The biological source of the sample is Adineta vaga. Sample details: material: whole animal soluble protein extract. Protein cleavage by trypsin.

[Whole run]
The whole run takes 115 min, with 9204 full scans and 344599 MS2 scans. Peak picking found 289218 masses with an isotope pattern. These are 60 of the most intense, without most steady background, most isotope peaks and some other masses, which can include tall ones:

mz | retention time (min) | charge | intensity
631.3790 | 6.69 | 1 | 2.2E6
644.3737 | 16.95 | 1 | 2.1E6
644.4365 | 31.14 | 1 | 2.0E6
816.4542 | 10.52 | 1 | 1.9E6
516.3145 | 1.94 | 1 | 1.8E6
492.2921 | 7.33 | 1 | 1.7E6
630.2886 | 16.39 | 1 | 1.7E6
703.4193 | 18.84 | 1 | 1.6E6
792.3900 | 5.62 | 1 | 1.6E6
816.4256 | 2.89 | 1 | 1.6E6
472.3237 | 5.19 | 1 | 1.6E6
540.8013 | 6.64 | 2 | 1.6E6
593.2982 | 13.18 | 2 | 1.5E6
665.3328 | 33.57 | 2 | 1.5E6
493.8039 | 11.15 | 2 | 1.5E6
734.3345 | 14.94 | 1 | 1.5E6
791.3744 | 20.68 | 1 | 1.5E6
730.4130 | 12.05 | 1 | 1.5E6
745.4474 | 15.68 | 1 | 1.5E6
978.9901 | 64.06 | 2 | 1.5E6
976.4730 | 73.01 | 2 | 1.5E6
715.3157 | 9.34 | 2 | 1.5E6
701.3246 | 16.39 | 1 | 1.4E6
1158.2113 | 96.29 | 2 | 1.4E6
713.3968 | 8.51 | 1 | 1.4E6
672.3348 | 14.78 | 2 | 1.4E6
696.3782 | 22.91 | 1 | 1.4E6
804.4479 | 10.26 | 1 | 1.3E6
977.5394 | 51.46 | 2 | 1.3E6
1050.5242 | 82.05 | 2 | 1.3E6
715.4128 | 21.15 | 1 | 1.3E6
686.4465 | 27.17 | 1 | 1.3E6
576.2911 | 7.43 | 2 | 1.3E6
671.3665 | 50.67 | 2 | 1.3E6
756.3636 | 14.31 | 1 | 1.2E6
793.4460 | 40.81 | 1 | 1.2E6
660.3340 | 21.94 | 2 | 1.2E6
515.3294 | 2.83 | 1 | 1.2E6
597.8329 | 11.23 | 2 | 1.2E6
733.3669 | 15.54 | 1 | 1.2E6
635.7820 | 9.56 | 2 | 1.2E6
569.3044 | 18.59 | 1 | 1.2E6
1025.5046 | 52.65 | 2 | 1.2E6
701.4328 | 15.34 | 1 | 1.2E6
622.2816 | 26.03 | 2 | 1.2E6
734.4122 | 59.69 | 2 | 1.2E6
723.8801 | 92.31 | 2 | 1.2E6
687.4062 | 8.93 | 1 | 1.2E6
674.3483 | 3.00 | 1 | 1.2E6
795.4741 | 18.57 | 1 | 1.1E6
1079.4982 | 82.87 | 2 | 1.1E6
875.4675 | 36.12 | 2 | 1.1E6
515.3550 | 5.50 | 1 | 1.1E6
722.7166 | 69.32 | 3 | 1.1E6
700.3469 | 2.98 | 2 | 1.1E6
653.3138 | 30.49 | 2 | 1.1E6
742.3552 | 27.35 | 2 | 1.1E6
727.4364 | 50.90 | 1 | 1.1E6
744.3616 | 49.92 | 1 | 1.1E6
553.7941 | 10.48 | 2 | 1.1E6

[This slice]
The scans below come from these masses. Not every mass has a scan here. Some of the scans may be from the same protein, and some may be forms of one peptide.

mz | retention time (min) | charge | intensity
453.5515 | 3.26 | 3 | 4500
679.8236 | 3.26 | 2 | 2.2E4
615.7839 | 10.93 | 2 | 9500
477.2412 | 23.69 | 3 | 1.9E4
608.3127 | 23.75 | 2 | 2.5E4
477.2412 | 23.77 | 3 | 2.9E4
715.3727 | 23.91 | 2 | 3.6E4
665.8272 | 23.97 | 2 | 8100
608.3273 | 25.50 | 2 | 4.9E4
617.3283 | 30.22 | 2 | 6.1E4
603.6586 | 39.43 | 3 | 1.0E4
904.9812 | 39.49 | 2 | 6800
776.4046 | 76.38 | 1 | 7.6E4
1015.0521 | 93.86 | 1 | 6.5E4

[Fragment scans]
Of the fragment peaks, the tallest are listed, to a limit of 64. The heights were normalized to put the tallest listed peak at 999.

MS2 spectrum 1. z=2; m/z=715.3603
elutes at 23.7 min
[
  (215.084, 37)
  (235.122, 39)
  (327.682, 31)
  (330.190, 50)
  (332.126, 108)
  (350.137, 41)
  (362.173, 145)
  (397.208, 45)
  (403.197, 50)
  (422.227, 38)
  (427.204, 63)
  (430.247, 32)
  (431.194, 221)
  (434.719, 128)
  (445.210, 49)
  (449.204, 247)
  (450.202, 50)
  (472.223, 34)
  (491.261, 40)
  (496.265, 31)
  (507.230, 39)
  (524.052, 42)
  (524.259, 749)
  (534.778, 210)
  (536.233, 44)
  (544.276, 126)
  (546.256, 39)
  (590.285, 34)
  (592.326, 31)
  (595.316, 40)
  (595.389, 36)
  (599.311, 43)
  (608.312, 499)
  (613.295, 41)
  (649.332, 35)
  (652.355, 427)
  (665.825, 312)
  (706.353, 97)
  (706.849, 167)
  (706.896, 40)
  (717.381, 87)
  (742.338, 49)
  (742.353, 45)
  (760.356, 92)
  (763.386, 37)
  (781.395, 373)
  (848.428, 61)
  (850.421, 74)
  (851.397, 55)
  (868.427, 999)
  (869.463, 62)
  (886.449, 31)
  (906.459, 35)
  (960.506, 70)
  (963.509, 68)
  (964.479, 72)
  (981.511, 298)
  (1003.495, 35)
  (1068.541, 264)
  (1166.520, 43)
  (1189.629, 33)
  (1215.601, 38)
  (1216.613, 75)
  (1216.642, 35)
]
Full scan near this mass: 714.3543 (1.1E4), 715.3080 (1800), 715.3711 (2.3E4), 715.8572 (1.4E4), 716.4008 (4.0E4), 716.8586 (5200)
Leading candidate: VDFSITDKPHDR
Assignment confidence: high, 99%
Protein: RRM domain-containing protein (XAT740_LOCUS28356, A0A815D1V6, Adineta ricciae)
Labelled peaks:
ion	m/z
y3	427.204
y4	524.259
y5	652.355
y7	868.427
y7^2	434.719
y8	981.511
y8^2	491.261
y9	1068.541
y9^2	534.778
y10	1215.601
y10^2	608.312
y11^2	665.825
b3	362.173
b4	449.204
b8	906.459
y4-NH3	507.230
y7-H2O	850.421
y7-NH3	851.397
y8-H2O	963.509
y8-NH3	964.479
y10-H2O^2	599.311
b4-H2O	431.194
b5-H2O	544.276
b7-H2O	760.356
precursor-H2O^2	706.353
precursor-NH3^2	706.849
int(PH)	235.122
int(DFS-H2O)	332.126
int(DFS)	350.137

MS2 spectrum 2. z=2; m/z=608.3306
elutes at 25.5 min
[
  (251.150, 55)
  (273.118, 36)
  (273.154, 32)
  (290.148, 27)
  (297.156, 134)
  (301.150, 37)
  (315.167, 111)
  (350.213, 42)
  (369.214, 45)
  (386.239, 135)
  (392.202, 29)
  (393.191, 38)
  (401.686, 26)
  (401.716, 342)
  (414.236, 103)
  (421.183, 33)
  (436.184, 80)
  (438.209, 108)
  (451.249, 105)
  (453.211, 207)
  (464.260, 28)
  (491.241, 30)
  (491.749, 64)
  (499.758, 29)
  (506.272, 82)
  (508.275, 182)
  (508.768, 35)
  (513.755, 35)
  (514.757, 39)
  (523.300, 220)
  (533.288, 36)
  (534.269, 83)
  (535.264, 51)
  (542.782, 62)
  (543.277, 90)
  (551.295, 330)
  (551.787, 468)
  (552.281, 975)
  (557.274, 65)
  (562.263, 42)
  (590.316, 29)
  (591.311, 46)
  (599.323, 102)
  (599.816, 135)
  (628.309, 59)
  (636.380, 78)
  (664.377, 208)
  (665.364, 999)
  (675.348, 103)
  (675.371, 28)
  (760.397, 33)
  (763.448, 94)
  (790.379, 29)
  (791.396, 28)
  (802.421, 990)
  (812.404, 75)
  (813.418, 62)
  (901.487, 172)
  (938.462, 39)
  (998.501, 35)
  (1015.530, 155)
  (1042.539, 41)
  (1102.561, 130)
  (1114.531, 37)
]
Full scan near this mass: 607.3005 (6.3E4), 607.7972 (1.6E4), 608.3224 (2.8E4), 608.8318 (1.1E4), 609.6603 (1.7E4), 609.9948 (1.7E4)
Leading candidate: ISNVHIVYDR
Assignment confidence: high, 99%
Protein: RRM domain-containing protein (XAT740_LOCUS28356, A0A815D1V6, Adineta ricciae)
Labelled peaks:
ion	m/z
y2	290.148
y3	453.211
y4	552.281
y5	665.364
y6	802.421
y6^2	401.716
y7	901.487
y7^2	451.249
y8	1015.530
y8^2	508.275
y9	1102.561
y9^2	551.787
b3	315.167
b4	414.236
b5	551.295
b6	664.377
b7	763.448
y2-NH3	273.118
y3-NH3	436.184
y8-NH3	998.501
y8-NH3^2	499.758
y9-H2O^2	542.782
y9-NH3^2	543.277
b3-H2O	297.156
b5-H2O	533.288
b5-NH3	534.269
a4	386.239
a5	523.300
a6	636.380
precursor-H2O^2	599.323
precursor-NH3^2	599.816
int(HI)	251.150
int(SNV)	301.150
int(SNVH)	438.209
int(NVHI)	464.260

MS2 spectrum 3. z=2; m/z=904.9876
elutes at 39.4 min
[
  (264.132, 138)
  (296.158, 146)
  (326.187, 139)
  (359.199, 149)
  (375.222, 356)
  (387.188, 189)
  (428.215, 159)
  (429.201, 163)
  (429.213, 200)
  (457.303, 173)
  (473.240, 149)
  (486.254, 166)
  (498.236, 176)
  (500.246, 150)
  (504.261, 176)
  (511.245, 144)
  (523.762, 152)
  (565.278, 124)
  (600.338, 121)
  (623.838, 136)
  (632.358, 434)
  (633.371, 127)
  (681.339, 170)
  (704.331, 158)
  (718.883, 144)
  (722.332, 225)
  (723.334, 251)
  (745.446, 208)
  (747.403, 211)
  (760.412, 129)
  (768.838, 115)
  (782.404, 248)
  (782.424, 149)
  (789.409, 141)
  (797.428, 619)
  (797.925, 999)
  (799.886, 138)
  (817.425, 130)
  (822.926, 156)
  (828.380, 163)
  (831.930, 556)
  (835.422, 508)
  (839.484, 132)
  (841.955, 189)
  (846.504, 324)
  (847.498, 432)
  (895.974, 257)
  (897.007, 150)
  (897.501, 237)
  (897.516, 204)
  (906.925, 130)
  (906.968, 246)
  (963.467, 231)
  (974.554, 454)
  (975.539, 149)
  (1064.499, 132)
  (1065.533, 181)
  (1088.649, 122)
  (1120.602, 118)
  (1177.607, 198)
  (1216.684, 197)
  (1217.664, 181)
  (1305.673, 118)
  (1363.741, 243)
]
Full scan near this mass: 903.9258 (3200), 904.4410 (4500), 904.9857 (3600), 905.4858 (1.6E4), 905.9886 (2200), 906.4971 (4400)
Leading candidate: SKTEFEIQTLKEEVK
Assignment confidence: high, 99%
Protein: EF-hand domain-containing protein (EDS130_LOCUS8594, A0A815QTL2, Adineta ricciae)
Labelled peaks:
ion	m/z
y3	375.222
y4	504.261
y5	632.358
y6	745.446
y7	846.504
y8	974.554
y10	1216.684
y11	1363.741
y13^2	797.428
b6	722.332
b7	835.422
b8	963.467
b10	1177.607
b13^2	782.404
b14^2	831.930
y4-H2O	486.254
y10-NH3^2	600.338
b4-H2O	428.215
b4-NH3	429.201
b6-H2O	704.331
b7-H2O	817.425
b8-H2O^2	473.240
b9-H2O^2	523.762
b14-H2O^2	822.926
precursor-H2O^2	895.974
int(KEE)	387.188
y13^2 M+1	797.925

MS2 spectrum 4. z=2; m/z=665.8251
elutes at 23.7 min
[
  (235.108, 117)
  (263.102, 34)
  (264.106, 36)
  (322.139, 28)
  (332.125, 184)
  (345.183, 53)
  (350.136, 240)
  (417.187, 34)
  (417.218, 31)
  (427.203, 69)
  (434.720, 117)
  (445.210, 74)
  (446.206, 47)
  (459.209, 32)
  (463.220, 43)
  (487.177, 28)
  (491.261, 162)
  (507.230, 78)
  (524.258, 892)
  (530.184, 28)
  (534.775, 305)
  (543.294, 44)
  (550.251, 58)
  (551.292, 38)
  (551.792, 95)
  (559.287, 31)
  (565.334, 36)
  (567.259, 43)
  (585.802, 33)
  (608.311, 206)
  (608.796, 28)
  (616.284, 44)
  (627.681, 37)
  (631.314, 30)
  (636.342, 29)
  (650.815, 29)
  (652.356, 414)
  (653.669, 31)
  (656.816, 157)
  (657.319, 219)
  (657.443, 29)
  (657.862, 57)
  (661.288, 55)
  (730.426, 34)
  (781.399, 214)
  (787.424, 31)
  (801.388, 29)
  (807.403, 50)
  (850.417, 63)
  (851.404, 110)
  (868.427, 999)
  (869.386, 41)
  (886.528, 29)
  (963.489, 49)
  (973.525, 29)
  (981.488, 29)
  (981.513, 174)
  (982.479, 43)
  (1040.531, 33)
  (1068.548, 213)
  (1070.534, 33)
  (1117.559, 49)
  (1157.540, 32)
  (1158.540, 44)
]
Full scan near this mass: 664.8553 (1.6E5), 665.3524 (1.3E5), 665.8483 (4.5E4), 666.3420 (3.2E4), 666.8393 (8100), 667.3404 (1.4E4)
Relative to scan 1, this peptide measures about 99.07 Da lighter. Recurring here: that scan's y5, y7, y7^2, y8, y8^2, y9, y9^2 and y10^2. Shifted by that mass: scan 1's b3 to 263.102 (b2 here), b4 to 350.136 (b3 here).
Leading candidate: DFSITDKPHDR
Assignment confidence: high, 99%
Protein: RRM domain-containing protein (XAT740_LOCUS28356, A0A815D1V6, Adineta ricciae)
Labelled peaks:
ion	m/z
y3	427.203
y4	524.258
y5	652.356
y7	868.427
y7^2	434.720
y8	981.513
y8^2	491.261
y9	1068.548
y9^2	534.775
y10^2	608.311
b2	263.102
b3	350.136
b4	463.220
y4-NH3	507.230
y7-H2O	850.417
y7-NH3	851.404
b3-H2O	332.125
b4-H2O	445.210
b6-H2O	661.288
a2	235.108
a3	322.139
precursor-H2O^2	656.816
precursor-NH3^2	657.319

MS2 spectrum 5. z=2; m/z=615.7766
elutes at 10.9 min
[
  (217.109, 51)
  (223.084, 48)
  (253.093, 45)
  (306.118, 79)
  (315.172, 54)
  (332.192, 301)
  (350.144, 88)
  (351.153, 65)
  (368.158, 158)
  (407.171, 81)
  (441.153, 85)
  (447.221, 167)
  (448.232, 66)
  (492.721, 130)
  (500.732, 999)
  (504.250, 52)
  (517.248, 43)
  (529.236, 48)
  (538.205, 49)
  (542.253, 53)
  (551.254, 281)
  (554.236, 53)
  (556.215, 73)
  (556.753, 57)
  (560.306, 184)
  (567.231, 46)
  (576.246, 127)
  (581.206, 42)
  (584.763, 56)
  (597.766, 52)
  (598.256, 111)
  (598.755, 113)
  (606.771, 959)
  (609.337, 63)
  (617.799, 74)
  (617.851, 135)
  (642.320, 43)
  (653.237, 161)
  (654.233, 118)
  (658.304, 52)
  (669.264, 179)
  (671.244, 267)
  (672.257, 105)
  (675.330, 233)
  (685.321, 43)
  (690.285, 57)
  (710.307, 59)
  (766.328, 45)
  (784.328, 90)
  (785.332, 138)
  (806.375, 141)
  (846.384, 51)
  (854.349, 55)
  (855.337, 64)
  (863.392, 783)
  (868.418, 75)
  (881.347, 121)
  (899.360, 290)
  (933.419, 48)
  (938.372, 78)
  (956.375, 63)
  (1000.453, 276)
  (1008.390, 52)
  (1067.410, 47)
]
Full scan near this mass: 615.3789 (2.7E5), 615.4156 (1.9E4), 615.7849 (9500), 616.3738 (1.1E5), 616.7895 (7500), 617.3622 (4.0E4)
Leading candidate: ETHGMDIDGQK
Assignment confidence: high, 99%
Protein: RRM domain-containing protein (XAT740_LOCUS28356, A0A815D1V6, Adineta ricciae)
Labelled peaks:
ion	m/z
y3	332.192
y4	447.221
y5	560.306
y6	675.330
y7	806.375
y8	863.392
y9	1000.453
y9^2	500.732
y10^2	551.254
b3	368.158
b5	556.215
b6	671.244
b7	784.328
b8	899.360
b9	956.375
y3-NH3	315.172
y6-NH3	658.304
y10-H2O^2	542.253
b3-H2O	350.144
b4-H2O	407.171
b5-H2O	538.205
b6-H2O	653.237
b7-H2O	766.328
b8-H2O	881.347
b9-H2O	938.372
b10-NH3	1067.410
precursor-H2O^2	606.771
int(HGMD)	441.153

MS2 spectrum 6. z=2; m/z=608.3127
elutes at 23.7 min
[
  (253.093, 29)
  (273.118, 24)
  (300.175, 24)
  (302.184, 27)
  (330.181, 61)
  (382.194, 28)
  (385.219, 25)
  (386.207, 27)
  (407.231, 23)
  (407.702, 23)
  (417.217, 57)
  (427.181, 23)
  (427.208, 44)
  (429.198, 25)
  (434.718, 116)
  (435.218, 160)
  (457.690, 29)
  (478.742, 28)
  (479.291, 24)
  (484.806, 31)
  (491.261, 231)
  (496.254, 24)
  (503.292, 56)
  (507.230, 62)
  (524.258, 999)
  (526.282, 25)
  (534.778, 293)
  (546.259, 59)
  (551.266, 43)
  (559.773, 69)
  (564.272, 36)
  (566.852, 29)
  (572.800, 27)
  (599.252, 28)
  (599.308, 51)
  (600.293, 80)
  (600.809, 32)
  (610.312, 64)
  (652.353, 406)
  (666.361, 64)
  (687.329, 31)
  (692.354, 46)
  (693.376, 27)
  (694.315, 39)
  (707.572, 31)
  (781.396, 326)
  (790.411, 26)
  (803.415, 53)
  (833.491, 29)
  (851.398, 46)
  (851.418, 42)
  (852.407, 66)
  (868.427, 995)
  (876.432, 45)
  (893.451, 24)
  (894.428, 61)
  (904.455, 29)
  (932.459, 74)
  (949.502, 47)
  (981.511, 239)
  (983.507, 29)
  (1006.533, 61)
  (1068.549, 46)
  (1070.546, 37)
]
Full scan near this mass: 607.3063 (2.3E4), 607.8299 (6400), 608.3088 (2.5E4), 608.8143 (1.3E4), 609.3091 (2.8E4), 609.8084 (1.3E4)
Compared with scan 4, the neutral mass is about 115.02 Da lighter. Shared peaks include scan 4's y4, y5, y7, y7^2, y8, y8^2, y9 and y9^2.
Leading candidate: FSITDKPHDR
Assignment confidence: high, 99%
Protein: RRM domain-containing protein (XAT740_LOCUS28356, A0A815D1V6, Adineta ricciae)
Labelled peaks:
ion	m/z
y3	427.208
y4	524.258
y5	652.353
y7	868.427
y7^2	434.718
y8	981.511
y8^2	491.261
y9	1068.549
y9^2	534.778
b5	564.272
b6	692.354
y2-NH3	273.118
y4-NH3	507.230
y7-NH3	851.398
b3-H2O	330.181
b5-H2O	546.259
b7-H2O^2	386.207
precursor-H2O^2	599.308
int(HD)	253.093

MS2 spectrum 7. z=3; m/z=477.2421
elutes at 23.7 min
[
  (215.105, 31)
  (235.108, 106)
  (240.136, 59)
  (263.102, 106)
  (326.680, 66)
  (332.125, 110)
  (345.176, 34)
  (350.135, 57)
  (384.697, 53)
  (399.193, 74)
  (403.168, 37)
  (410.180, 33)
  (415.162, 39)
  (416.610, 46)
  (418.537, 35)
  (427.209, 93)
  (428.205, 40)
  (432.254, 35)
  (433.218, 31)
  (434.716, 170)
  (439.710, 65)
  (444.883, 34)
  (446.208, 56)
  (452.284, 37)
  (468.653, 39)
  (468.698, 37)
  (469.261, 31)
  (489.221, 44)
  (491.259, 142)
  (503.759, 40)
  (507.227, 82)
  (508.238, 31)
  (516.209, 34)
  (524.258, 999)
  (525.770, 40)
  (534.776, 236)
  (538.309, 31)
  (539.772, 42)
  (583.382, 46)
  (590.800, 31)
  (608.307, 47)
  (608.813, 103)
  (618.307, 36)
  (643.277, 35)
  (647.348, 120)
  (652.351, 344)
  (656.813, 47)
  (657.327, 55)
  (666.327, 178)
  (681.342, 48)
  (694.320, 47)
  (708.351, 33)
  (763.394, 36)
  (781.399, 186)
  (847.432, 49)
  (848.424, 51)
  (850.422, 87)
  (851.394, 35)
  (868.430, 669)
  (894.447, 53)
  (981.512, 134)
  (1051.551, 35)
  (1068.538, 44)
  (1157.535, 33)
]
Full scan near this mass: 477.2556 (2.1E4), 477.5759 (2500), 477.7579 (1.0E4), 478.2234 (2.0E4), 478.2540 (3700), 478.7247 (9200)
The same neutral mass as scan 1, at another charge and at about the same time. The peaks in common include scan 1's y5, y7, y7^2, y8, y8^2, y9, y9^2 and y10^2.
Leading candidate: VDFSITDKPHDR
Assignment confidence: high, 99%
Protein: RRM domain-containing protein (XAT740_LOCUS28356, A0A815D1V6, Adineta ricciae)
Labelled peaks:
ion	m/z
y3	427.209
y4	524.258
y5	652.351
y5^2	326.680
y7	868.430
y7^2	434.716
y8	981.512
y8^2	491.259
y9	1068.538
y9^2	534.776
y10^2	608.307
b2	215.105
y3-NH3	410.180
y4-NH3	507.227
y7-H2O	850.422
y7-NH3	851.394
y9-H2O^2	525.770
y11-H2O^2	656.813
int(FS)	235.108
int(DF)	263.102
int(DFS-H2O)	332.125
int(TDK)	345.176
int(DFS)	350.135

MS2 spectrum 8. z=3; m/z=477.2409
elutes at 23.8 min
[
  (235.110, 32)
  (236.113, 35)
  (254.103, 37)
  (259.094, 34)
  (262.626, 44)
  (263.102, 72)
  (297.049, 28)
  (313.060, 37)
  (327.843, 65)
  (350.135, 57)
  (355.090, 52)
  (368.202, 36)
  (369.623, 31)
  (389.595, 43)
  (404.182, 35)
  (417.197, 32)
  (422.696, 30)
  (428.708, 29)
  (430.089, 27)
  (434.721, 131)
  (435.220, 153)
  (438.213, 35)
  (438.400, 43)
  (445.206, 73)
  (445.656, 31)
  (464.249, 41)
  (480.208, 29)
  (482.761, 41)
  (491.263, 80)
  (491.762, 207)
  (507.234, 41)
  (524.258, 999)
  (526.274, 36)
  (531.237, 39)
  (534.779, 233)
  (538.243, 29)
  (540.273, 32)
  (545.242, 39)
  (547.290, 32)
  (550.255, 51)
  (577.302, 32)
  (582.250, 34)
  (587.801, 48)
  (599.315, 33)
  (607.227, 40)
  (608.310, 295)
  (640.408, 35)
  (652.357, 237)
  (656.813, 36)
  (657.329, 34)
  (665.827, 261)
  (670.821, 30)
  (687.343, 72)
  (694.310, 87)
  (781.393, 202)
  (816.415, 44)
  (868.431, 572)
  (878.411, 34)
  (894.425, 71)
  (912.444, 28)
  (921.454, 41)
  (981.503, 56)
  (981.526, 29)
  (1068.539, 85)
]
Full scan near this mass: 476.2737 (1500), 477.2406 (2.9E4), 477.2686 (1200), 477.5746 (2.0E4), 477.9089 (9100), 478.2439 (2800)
The same precursor as scan 7 and at about the same time. Recurring here: scan 7's y5, y7, y7^2, y8, y8^2, y9, y9^2 and y10^2.
Leading candidate: VDFSITDKPHDR
Assignment confidence: high, 99%
Protein: RRM domain-containing protein (XAT740_LOCUS28356, A0A815D1V6, Adineta ricciae)
Labelled peaks:
ion	m/z
y4	524.258
y5	652.357
y7	868.431
y7^2	434.721
y8	981.503
y8^2	491.263
y9	1068.539
y9^2	534.779
y10^2	608.310
y11^2	665.827
y4-NH3	507.234
y10-H2O^2	599.315
y11-H2O^2	656.813
int(FS)	235.110
int(DF)	263.102
int(DFS)	350.135
int(SITD)	417.197

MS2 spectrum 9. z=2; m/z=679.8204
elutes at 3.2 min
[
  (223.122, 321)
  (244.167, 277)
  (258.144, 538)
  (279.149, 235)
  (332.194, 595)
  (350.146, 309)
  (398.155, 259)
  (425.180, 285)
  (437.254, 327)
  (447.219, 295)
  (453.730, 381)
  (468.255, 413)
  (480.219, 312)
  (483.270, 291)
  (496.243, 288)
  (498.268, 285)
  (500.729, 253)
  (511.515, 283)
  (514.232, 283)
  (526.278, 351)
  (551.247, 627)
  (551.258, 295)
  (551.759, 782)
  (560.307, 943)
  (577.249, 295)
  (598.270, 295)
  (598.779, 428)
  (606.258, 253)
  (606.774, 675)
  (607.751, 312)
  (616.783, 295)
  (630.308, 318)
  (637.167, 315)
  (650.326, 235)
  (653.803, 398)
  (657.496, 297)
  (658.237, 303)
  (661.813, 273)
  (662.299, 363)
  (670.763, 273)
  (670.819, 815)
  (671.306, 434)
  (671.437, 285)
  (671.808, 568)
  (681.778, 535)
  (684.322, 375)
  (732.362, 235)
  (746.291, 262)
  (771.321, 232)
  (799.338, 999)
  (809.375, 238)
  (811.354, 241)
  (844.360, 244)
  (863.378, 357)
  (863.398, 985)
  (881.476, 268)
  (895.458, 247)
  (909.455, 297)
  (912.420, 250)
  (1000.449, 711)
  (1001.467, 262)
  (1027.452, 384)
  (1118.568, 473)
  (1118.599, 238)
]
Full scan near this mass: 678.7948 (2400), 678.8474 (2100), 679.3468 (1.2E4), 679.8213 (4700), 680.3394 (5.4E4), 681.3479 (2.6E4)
Relative to scan 5, this peptide measures about 128.09 Da heavier. The peaks in common include scan 5's y3, y4, y5, y8, y9, y9^2 and y10^2. Moved by the same mass: that scan's b3 to 496.243 (b4 here), b6 to 799.338 (b7 here), b7 to 912.420 (b8 here), b8 to 1027.452 (b9 here).
Leading candidate: KETHGMDIDGQK
Assignment confidence: high, 99%
Protein: RRM domain-containing protein (XAT740_LOCUS28356, A0A815D1V6, Adineta ricciae)
Labelled peaks:
ion	m/z
y3	332.194
y4	447.219
y5	560.307
y8	863.398
y9	1000.449
y9^2	500.729
y10^2	551.258
b2	258.144
b4	496.243
b6	684.322
b7	799.338
b8	912.420
b9	1027.452
b9^2	514.232
b11^2	606.774
a4	468.255
precursor-H2O^2	670.819
precursor-NH3^2	671.306
int(ETHG)	425.180
precursor-NH3^2 M+1	671.808

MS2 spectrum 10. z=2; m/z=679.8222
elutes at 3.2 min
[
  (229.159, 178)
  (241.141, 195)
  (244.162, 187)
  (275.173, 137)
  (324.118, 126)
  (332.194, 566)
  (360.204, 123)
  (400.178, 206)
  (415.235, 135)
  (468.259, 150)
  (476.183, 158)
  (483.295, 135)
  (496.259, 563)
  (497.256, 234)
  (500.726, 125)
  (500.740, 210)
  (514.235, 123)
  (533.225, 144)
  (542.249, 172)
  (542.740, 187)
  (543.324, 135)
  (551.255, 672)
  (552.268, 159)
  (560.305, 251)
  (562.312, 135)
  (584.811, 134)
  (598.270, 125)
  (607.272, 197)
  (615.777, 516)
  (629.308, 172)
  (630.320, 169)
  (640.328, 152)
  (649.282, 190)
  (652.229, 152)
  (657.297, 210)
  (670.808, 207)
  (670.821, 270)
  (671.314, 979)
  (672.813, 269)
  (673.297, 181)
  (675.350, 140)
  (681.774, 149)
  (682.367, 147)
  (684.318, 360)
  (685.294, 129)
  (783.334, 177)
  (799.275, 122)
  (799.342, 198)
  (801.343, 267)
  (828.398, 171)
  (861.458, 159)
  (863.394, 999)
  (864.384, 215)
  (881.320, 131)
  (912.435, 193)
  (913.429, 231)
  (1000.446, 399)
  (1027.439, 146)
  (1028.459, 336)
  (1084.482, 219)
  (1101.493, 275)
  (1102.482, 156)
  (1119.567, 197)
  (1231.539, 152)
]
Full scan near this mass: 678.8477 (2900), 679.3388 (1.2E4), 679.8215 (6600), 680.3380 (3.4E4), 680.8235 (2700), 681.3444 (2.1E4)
The same precursor as scan 9 and at about the same time. Recurring here: that scan's b9, b9^2, y3, y5, y8, y9, y9^2 and y10^2.
Leading candidate: KETHGMDIDGQK
Assignment confidence: high, 99%
Protein: RRM domain-containing protein (XAT740_LOCUS28356, A0A815D1V6, Adineta ricciae)
Labelled peaks:
ion	m/z
y2	275.173
y3	332.194
y5	560.305
y8	863.394
y9	1000.446
y9^2	500.726
y10	1101.493
y10^2	551.255
y11^2	615.777
b4	496.259
b6	684.318
b7	799.342
b7^2	400.178
b8	912.435
b9	1027.439
b9^2	514.235
b10	1084.482
b10^2	542.740
y10-H2O^2	542.249
y11-NH3^2	607.272
a4	468.259
precursor-H2O^2	670.821
precursor-NH3^2	671.314

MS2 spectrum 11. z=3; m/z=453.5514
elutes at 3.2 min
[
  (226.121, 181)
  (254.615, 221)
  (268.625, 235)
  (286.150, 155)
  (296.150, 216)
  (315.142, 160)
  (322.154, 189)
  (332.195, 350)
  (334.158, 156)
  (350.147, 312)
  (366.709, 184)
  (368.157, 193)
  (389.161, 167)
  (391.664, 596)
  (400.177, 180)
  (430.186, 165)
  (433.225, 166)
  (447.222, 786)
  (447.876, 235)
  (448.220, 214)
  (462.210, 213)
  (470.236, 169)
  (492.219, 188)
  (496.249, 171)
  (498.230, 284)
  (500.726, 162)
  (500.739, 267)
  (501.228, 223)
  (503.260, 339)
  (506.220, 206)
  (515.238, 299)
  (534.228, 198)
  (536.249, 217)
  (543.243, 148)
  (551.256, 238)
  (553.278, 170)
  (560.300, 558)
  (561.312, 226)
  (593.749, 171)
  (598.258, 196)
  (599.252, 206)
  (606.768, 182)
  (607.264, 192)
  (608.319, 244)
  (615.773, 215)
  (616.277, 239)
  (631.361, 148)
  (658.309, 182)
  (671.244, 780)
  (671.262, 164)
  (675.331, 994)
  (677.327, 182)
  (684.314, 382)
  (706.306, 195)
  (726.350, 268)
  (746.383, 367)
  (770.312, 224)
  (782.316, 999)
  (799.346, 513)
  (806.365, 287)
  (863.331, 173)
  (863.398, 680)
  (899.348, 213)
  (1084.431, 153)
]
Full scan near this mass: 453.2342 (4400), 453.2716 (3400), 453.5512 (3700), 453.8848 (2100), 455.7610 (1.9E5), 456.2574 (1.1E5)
Same neutral mass as scan 10, at another charge and at about the same time. Recurring here: that scan's b7, b7^2, y3, y5, y8, y9^2, y10^2 and y11^2.
Leading candidate: KETHGMDIDGQK
Assignment confidence: high, 99%
Protein: RRM domain-containing protein (XAT740_LOCUS28356, A0A815D1V6, Adineta ricciae)
Labelled peaks:
ion	m/z
y3	332.195
y4	447.222
y5	560.300
y6	675.331
y7	806.365
y8	863.398
y9^2	500.726
y9^3	334.158
y10^2	551.256
y11^2	615.773
b4	496.249
b5	553.278
b6	684.314
b7	799.346
b7^2	400.177
b11^2	606.768
y4-NH3	430.186
y6-NH3	658.309
y9-NH3^2	492.219
y11-NH3^2	607.264
b5-NH3	536.249
b5-NH3^2	268.625
b7-NH3	782.316
b7-NH3^2	391.664
b10-NH3^2	534.228
b11-NH3^2	598.258
precursor-NH3^3	447.876
int(ETH-H2O)	350.147
int(ETH)	368.157
y11^2 M+1	616.277

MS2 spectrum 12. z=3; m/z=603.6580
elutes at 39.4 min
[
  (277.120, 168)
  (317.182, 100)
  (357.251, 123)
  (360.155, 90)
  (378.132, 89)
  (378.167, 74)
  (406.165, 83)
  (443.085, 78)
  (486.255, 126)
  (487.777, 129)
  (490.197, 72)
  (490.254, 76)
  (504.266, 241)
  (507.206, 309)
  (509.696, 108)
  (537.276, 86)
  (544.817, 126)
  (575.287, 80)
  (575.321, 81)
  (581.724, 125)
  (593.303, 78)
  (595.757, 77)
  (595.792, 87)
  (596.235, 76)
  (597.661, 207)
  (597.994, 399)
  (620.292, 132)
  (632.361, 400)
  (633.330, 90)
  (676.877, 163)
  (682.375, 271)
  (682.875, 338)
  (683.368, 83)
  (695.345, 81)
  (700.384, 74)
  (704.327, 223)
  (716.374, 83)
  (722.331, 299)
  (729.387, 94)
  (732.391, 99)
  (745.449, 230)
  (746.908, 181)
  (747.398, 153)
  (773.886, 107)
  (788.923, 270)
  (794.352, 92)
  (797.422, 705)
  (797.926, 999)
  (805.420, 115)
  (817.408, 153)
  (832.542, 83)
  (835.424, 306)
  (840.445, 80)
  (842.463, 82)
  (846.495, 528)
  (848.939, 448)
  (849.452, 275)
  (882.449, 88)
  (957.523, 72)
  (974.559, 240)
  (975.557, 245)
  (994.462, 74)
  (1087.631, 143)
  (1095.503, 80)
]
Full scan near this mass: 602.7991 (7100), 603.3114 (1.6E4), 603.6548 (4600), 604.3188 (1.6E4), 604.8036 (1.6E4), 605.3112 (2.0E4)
The same neutral mass as scan 3, at another charge and at about the same time. The peaks in common include that scan's b6, b7, y4, y5, y6, y7, y8 and y13^2.
Leading candidate: SKTEFEIQTLKEEVK
Assignment confidence: high, 99%
Protein: EF-hand domain-containing protein (EDS130_LOCUS8594, A0A815QTL2, Adineta ricciae)
Labelled peaks:
ion	m/z
y4	504.266
y5	632.361
y6	745.449
y7	846.495
y8	974.559
y8^2	487.777
y9	1087.631
y11^2	682.375
y12^2	746.908
y13^2	797.422
b3	317.182
b5	593.303
b6	722.331
b7	835.424
y4-H2O	486.255
y8-NH3	957.523
y13-NH3^2	788.923
b5-H2O	575.287
b6-H2O	704.327
b7-H2O	817.408
b13-NH3^2	773.886
precursor-H2O^3	597.661
precursor-NH3^3	597.994
int(EF)	277.120
int(TEF-H2O)	360.155
int(TEF)	378.167
int(TEFE)	507.206
y11^2 M+1	682.875
y13^2 M+1	797.926
y8 M+1	975.557

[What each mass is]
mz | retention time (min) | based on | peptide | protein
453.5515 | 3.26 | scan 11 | KETHGMDIDGQK | RRM domain-containing protein (A0A815D1V6)
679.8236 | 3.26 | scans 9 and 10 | KETHGMDIDGQK | RRM domain-containing protein (A0A815D1V6)
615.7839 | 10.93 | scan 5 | ETHGMDIDGQK | RRM domain-containing protein (A0A815D1V6)
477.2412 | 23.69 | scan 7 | VDFSITDKPHDR | RRM domain-containing protein (A0A815D1V6)
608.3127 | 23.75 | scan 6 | FSITDKPHDR | RRM domain-containing protein (A0A815D1V6)
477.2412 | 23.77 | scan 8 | VDFSITDKPHDR | RRM domain-containing protein (A0A815D1V6)
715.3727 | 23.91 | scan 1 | VDFSITDKPHDR | RRM domain-containing protein (A0A815D1V6)
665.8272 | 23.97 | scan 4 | DFSITDKPHDR | RRM domain-containing protein (A0A815D1V6)
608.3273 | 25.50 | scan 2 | ISNVHIVYDR | RRM domain-containing protein (A0A815D1V6)
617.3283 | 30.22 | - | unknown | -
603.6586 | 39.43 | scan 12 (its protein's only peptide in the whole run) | SKTEFEIQTLKEEVK | EF-hand domain-containing protein (A0A815QTL2) (rests on one peptide)
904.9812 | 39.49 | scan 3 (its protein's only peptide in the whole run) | SKTEFEIQTLKEEVK | EF-hand domain-containing protein (A0A815QTL2) (rests on one peptide)
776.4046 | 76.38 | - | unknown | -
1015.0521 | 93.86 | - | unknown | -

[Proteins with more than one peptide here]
- Scans 1, 2, 4, 5, 6, 7, 8, 9, 10 and 11: 6 peptides of RRM domain-containing protein (XAT740_LOCUS28356, A0A815D1V6, Adineta ricciae). These scans cover residues 85-94, 118-129 and 132-143 of its 176 residues.